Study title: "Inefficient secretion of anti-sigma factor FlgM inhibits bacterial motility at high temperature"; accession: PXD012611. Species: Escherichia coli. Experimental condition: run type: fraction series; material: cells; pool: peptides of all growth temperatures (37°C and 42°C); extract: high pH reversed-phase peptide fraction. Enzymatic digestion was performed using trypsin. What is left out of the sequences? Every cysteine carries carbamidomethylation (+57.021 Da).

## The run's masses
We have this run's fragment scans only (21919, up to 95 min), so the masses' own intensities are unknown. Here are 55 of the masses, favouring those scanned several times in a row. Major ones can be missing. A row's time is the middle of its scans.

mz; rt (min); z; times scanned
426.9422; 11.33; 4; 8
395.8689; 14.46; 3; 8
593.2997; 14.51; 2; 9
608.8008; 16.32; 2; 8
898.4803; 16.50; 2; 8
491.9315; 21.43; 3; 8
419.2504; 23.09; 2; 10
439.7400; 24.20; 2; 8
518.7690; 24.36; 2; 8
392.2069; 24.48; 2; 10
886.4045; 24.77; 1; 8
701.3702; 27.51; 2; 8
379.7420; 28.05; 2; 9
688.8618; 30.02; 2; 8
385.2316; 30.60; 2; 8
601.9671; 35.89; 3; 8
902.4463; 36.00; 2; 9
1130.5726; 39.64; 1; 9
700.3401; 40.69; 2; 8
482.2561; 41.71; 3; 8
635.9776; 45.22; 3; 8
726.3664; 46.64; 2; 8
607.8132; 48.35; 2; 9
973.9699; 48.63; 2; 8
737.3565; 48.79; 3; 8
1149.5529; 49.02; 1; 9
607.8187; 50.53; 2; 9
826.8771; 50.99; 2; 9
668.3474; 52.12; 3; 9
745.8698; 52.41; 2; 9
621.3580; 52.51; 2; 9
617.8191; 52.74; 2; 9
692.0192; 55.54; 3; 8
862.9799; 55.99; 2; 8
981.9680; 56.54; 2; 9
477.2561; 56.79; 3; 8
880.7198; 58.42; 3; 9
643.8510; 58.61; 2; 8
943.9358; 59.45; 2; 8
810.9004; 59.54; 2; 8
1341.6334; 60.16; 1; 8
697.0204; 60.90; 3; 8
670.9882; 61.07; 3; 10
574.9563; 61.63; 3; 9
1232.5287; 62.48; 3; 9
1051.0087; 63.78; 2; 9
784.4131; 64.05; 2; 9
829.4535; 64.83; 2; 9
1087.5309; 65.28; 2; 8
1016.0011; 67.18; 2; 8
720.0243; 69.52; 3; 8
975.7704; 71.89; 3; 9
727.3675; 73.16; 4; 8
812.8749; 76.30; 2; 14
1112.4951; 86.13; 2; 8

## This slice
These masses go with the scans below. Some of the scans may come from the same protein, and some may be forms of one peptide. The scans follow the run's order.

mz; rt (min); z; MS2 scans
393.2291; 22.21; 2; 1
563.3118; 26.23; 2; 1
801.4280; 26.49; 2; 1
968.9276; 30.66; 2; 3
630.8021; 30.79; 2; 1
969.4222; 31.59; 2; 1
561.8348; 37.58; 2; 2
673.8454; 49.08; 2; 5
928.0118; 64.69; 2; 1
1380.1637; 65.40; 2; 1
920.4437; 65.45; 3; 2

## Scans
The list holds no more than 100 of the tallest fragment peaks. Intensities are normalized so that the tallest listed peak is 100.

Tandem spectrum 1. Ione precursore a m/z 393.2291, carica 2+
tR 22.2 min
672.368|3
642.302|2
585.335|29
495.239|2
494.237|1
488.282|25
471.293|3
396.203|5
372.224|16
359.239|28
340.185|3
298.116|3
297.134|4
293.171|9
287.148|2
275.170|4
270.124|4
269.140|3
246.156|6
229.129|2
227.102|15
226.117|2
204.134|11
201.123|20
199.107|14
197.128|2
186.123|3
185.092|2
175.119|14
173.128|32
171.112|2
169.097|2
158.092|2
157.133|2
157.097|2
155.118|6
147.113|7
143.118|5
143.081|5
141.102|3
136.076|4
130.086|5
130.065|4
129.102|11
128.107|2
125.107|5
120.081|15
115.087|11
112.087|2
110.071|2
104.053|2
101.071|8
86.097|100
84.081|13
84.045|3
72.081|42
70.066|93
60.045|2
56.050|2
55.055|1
Match: LSPEIAR (confidence 99%)
Ion assignments:
86.097  immonium L/I
70.066  immonium P
173.128  a2
585.335  y5
359.239  y3
488.282  y4
201.123  b2
227.102  int(PE)
199.107  int(PE-CO)
175.119  y1
293.171  y5^2
246.156  y2
84.045  immonium E-H2O
672.368  y6
340.185  int(PEI)
229.129  y2-NH3
157.097  int(SP-CO)
185.092  int(SP)
112.087  immonium R-NH3
158.092  y1-NH3
60.045  immonium S

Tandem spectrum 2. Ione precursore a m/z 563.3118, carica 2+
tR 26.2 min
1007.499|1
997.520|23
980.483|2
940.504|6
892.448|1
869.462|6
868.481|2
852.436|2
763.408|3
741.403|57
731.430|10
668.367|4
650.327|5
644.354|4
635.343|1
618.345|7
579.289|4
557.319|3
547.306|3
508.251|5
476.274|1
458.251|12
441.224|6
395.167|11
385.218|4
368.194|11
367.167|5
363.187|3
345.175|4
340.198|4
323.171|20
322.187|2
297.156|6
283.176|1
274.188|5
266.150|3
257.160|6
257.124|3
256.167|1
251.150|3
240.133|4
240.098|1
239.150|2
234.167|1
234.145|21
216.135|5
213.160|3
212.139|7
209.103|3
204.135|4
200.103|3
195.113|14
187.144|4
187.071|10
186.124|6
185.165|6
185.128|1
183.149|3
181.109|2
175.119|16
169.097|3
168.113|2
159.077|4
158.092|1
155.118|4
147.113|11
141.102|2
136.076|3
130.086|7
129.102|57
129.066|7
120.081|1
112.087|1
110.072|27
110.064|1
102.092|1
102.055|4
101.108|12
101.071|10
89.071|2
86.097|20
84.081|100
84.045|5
Match: KGAQPSVPWR (confidence 99%)
Ion assignments:
84.081  immonium K-NH3
741.403  y6
997.520  y9
175.119  y1
458.251  y3
101.108  a1
368.194  b4-NH3
101.071  immonium Q
186.124  b2
441.224  y3-NH3
940.504  y8
297.156  int(AQP)
869.462  y7
257.160  b3
84.045  immonium Q-NH3
240.133  b3-NH3
385.218  b4
644.354  y5
668.367  b7
257.124  int(GAQ)
557.319  y4
169.097  b2-NH3
168.113  b2-H2O
852.436  y7-NH3
239.150  b3-H2O
158.092  y1-NH3
112.087  immonium R-NH3
Apparently also in the isolation window: DAAHLAALESK, 2+, precursor 563.30. Ions: y1 147.113, b2 187.071, y2 234.145, y3 363.187, b4 395.167, y4 476.274, b5 508.251, y5 547.306, b6 579.289, y6 618.345, b7 650.327, y7 731.430, b8 763.408, b9 892.448

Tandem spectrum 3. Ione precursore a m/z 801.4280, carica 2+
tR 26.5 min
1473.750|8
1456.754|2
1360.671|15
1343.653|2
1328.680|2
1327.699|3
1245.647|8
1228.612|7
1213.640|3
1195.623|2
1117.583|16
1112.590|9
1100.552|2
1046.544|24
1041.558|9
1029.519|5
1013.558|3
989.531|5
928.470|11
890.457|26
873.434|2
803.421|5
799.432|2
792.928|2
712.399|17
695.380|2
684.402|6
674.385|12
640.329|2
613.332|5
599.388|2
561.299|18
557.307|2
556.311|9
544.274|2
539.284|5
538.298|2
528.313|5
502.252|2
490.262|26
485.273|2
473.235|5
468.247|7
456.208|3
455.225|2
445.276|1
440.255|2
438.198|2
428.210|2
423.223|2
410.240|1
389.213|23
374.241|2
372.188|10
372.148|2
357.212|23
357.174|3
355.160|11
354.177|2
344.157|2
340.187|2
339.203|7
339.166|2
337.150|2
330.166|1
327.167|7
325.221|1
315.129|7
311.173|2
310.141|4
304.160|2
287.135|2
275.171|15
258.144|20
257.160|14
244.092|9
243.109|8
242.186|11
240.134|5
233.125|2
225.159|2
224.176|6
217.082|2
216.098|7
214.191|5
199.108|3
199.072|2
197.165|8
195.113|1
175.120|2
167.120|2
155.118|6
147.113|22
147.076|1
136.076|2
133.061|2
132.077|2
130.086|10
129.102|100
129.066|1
Match: KLDQAGVSELATNQK (confidence 99%)
Ion assignments:
129.102  y1-H2O
490.262  y4
890.457  y8
1046.544  y10
357.212  b3
389.213  y3
147.113  y1
258.144  y2-NH3
561.299  y5
712.399  b7
1117.583  y11
275.171  y2
1360.671  y13
257.160  y2-H2O
674.385  y6
928.470  b9
242.186  b2
372.188  y3-NH3
130.086  y1-NH3
1112.590  b11
244.092  int(DQ)
1041.558  b10
556.311  b5
1473.750  y14
1245.647  y12
243.109  int(NQ)
315.129  int(DQA)
216.098  int(TN)
339.203  b3-H2O
468.247  b4-NH3
1228.612  y12-NH3
224.176  b2-H2O
684.402  a7
473.235  y4-NH3
528.313  a5
803.421  y7
1029.519  y10-NH3
214.191  a2
989.531  y9
539.284  b5-NH3
613.332  b6
1327.699  b13
357.174  int(LDQ)
1213.640  b12
1013.558  a10
485.273  b4
1100.552  y11-NH3
695.380  b7-NH3
372.148  int(DQAG)
1195.623  b12-H2O
344.157  int(TNQ)
217.082  int(SE)
1343.653  y13-NH3
544.274  y5-NH3
873.434  y8-NH3
287.135  int(ATN)
225.159  b2-NH3
199.072  int(SE-H2O)
340.187  b3-NH3
799.432  b8
538.298  b5-H2O
129.066  int(AG)
330.166  int(SEL)

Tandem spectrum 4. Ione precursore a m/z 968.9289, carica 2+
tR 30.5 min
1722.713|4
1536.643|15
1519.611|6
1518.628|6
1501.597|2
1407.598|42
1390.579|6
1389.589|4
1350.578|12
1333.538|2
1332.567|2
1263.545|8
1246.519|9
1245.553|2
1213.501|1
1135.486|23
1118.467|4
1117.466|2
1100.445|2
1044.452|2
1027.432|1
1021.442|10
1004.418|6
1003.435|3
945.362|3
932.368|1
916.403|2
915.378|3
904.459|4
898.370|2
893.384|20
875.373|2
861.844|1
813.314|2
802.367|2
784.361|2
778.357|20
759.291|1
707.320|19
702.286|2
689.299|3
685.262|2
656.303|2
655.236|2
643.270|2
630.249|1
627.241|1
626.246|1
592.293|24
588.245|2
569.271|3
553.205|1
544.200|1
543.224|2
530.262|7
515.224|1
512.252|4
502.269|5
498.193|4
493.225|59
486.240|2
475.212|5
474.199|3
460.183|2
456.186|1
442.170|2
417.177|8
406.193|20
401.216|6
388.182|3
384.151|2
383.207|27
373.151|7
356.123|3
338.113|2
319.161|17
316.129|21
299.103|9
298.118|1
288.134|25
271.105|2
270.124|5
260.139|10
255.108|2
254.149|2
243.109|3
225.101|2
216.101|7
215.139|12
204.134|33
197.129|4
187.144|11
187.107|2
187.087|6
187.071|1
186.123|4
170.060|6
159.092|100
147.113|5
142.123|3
Match: ITWEGSQNQDADVSSDGK (confidence 99%)
Ion assignments:
159.092  immonium W
493.225  y5
1407.598  y14
204.134  y2
383.207  b3-H2O
288.134  int(TW)
592.293  y6
1135.486  y11
316.129  int(WE)
406.193  y4
893.384  y9
778.357  y8
707.320  y7
319.161  y3
1536.643  y15
1350.578  y13
215.139  b2
187.144  a2
260.139  int(TW-CO)
1021.442  y10
1246.519  y12-NH3
1263.545  y12
417.177  int(TWE)
373.151  int(WEG)
530.262  b4
1390.579  y14-NH3
1004.418  y10-NH3
1518.628  y15-H2O
1519.611  y15-NH3
401.216  b3
475.212  y5-H2O
270.124  int(TW-H2O)
502.269  a4
147.113  y1
1389.589  y14-H2O
1722.713  y16
197.129  b2-H2O
512.252  b4-H2O
186.123  y2-H2O
1118.467  y11-NH3
388.182  y4-H2O
569.271  b5-H2O
243.109  int(QN)
474.199  int(TWEG)
1003.435  y10-H2O
784.361  b7-H2O
656.303  b6-H2O
1332.567  y13-H2O
1117.466  y11-H2O
802.367  b7
1333.538  y13-NH3
875.373  y9-H2O
460.183  int(WEGS)
187.107  y2-NH3
187.071  int(EG)
1213.501  b11-NH3
298.118  int(WE-H2O)

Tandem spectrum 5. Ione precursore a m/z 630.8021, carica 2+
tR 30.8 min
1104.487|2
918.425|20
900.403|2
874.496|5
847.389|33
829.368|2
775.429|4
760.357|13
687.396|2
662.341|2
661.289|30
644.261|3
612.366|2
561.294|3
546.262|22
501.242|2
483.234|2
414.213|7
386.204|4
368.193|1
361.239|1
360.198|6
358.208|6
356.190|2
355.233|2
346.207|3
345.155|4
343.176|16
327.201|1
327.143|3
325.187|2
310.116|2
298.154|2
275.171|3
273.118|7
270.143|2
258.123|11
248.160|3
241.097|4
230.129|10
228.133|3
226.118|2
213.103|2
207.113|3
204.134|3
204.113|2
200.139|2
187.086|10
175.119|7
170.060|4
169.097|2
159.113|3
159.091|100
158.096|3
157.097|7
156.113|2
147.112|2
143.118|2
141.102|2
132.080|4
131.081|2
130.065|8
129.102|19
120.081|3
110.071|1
Match: GVWASVN[+0.9840]GEGQR (confidence 99%)
Ion assignments:
159.091  immonium W
847.389  y8
661.289  y6
546.262  y5
918.425  y9
129.102  a2
343.176  b3
760.357  y7
258.123  int(WA)
230.129  int(WA-CO)
175.119  y1
414.213  b4
157.097  b2
360.198  y3
345.155  int(WAS)
327.143  int(WAS-H2O)
644.261  y6-NH3
501.242  b5
483.234  b5-H2O

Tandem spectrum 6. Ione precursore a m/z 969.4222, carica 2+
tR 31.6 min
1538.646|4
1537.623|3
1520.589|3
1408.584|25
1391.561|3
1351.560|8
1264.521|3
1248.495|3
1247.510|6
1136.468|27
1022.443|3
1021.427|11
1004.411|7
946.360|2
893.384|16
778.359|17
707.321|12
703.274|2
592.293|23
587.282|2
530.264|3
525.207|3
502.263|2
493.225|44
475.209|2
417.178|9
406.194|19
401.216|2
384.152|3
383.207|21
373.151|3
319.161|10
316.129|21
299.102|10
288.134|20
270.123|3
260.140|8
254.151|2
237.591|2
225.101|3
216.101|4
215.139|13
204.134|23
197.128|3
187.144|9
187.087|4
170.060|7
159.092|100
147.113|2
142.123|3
Against scan 4, the neutral mass is about 0.99 Da heavier. The peaks in common include that scan's y2, y3, y4, y5, y6, y7, y8 and y9. Shifted by that mass: that scan's y11 to 1136.468, y12 to 1264.521, y13 to 1351.560, y14 to 1408.584, y15 to 1537.623.
Match: ITWEGSQN[+0.9840]QDADVSSDGK (confidence 95%)
Ion assignments:
159.092  immonium W
493.225  y5
1136.468  y11
1408.584  y14
204.134  y2
592.293  y6
383.207  b3-H2O
316.129  int(WE)
288.134  int(TW)
406.194  y4
778.359  y8
893.384  y9
215.139  b2
707.321  y7
319.161  y3
417.178  int(TWE)
187.144  a2
260.140  int(TW-CO)
1351.560  y13
1004.411  y10-NH3
1247.510  y12-NH3
1537.623  y15
1391.561  y14-NH3
1520.589  y15-NH3
197.128  b2-H2O
270.123  int(TW-H2O)
530.264  b4
373.151  int(WEG)
1264.521  y12
401.216  b3
587.282  b5
502.263  a4
147.113  y1

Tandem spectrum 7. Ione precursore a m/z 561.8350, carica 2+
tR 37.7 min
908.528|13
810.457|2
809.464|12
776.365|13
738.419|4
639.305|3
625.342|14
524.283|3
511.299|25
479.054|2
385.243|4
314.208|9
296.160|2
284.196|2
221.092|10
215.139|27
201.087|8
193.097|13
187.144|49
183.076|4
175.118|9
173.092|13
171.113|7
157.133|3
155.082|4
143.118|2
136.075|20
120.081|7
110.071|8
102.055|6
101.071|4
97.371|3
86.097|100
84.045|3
Match: TIVALNPAPAR (confidence 99%)
Ion assignments:
86.097  immonium L/I
187.144  a2
215.139  b2
511.299  y5
625.342  y6
908.528  y9
809.464  y8
314.208  b3
175.118  y1
171.113  int(VA)
385.243  b4
738.419  y7
284.196  int(IVA)
143.118  int(VA-CO)

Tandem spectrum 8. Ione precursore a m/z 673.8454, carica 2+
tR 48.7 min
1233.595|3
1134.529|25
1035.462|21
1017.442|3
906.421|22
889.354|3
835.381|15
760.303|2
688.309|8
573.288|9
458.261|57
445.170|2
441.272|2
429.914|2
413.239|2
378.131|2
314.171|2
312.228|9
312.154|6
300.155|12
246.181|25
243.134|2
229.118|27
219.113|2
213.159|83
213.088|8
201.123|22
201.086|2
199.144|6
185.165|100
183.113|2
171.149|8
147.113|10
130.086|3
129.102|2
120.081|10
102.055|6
Match: IVVEAFDDPDVK (confidence 99%)
Ion assignments:
185.165  a2
213.159  b2
458.261  y4
229.118  int(VE)
246.181  y2
1134.529  y10
906.421  y8
201.123  int(VE-CO)
1035.462  y9
835.381  y7
300.155  int(VEA)
120.081  immonium F
147.113  y1
312.228  b3
573.288  y5
688.309  y6
171.149  int(VV-CO)
213.088  int(DP)
102.055  immonium E
312.154  int(PDV)
199.144  int(VV)
1233.595  y11
1017.442  y9-H2O
130.086  y1-NH3
129.102  y1-H2O
219.113  int(AF)
378.131  int(FDD)
441.272  b4
201.086  int(EA)

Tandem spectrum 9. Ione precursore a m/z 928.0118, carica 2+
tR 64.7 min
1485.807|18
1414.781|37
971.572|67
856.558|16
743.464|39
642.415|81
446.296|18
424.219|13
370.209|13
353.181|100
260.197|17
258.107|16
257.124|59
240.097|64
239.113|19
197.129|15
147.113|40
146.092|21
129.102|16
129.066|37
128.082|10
Match: QQLATDNIDITPVSVIK (confidence 99%)
Ion assignments:
353.181  b3-NH3
642.415  y6
971.572  y9
240.097  b2-NH3
257.124  b2
147.113  y1
743.464  y7
1414.781  y13
239.113  b2-H2O
1485.807  y14
446.296  y4
260.197  y2
129.102  y1-H2O
856.558  y8
197.129  int(PV)
424.219  b4-NH3
370.209  b3

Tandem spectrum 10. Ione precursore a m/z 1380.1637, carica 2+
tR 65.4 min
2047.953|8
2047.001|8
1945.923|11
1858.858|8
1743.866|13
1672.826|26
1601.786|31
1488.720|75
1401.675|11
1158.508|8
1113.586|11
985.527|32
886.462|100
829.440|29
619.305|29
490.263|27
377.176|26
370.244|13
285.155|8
Match: GGLGLAEDTSDAAISCQQVGPIELSDR (confidence 99%)
Ion assignments:
886.462  y8
1488.720  y13
985.527  y9
1601.786  y14
619.305  y5
829.440  y7
490.263  y4
377.176  y3
1672.826  y15
1743.866  y16
1945.923  y18
1113.586  y10
1401.675  y12
285.155  b4

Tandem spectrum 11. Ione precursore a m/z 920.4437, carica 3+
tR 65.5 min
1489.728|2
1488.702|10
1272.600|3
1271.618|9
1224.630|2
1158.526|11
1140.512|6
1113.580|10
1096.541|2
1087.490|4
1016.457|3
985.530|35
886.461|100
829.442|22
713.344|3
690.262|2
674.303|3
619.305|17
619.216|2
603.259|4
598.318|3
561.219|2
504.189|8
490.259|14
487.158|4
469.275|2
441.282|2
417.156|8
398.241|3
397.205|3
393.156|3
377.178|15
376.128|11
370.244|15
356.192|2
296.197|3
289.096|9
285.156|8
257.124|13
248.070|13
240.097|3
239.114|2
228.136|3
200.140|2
Same neutral mass as scan 10, in a different charge state and at about the same time. The peaks in common include that scan's y3, y4, y5, y7, y8, y9, y10 and y13.
Match: GGLGLAEDTSDAAISCQQVGPIELSDR (confidence 99%)
Ion assignments:
886.461  y8
985.530  y9
829.442  y7
619.305  y5
377.178  y3
370.244  a5
490.259  y4
248.070  int(SC)
257.124  int(QQ)
1158.526  b13
376.128  int(SCQ)
1488.702  y13
1113.580  y10
1271.618  b14
289.096  int(CQ)
285.156  b4
504.189  int(SCQQ)
417.156  int(CQQ)
1140.512  b13-H2O
1087.490  b12
398.241  b5
713.344  b8
397.205  int(GPIE)
598.318  b7
228.136  b3
1016.457  b11
441.282  a6
1224.630  y11-NH3
356.192  int(QQV)
469.275  b6
200.140  a3

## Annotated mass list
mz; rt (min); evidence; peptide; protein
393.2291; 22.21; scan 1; LSPEIAR; selD (or a close relative)
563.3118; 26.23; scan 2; KGAQPSVPWR; rbsK
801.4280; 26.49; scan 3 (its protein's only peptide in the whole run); KLDQAGVSELATNQK; trmD (rests on one peptide)
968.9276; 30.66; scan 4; ITWEGSQNQDADVSSDGK; tolB
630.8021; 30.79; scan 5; GVWASVN[+0.9840]GEGQR; rbsK
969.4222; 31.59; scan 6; ITWEGSQN[+0.9840]QDADVSSDGK; tolB
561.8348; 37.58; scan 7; TIVALNPAPAR; rbsK
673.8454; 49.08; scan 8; IVVEAFDDPDVK; creA
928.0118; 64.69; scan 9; QQLATDNIDITPVSVIK; rbsK
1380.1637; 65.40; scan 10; GGLGLAEDTSDAAISCQQVGPIELSDR; creA
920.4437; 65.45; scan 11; GGLGLAEDTSDAAISCQQVGPIELSDR; creA

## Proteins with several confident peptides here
- Scans 2, 5, 7 and 9: 4 peptides of Ribokinase (rbsK, P0A9J7). These scans cover residues 75-91, 161-171, 228-239 and 289-298 of its 309 residues.
- Scans 8, 10 and 11: 2 peptides of Protein CreA (creA, P0AE93). These scans cover residues 40-51 and 67-93 of its 157 residues.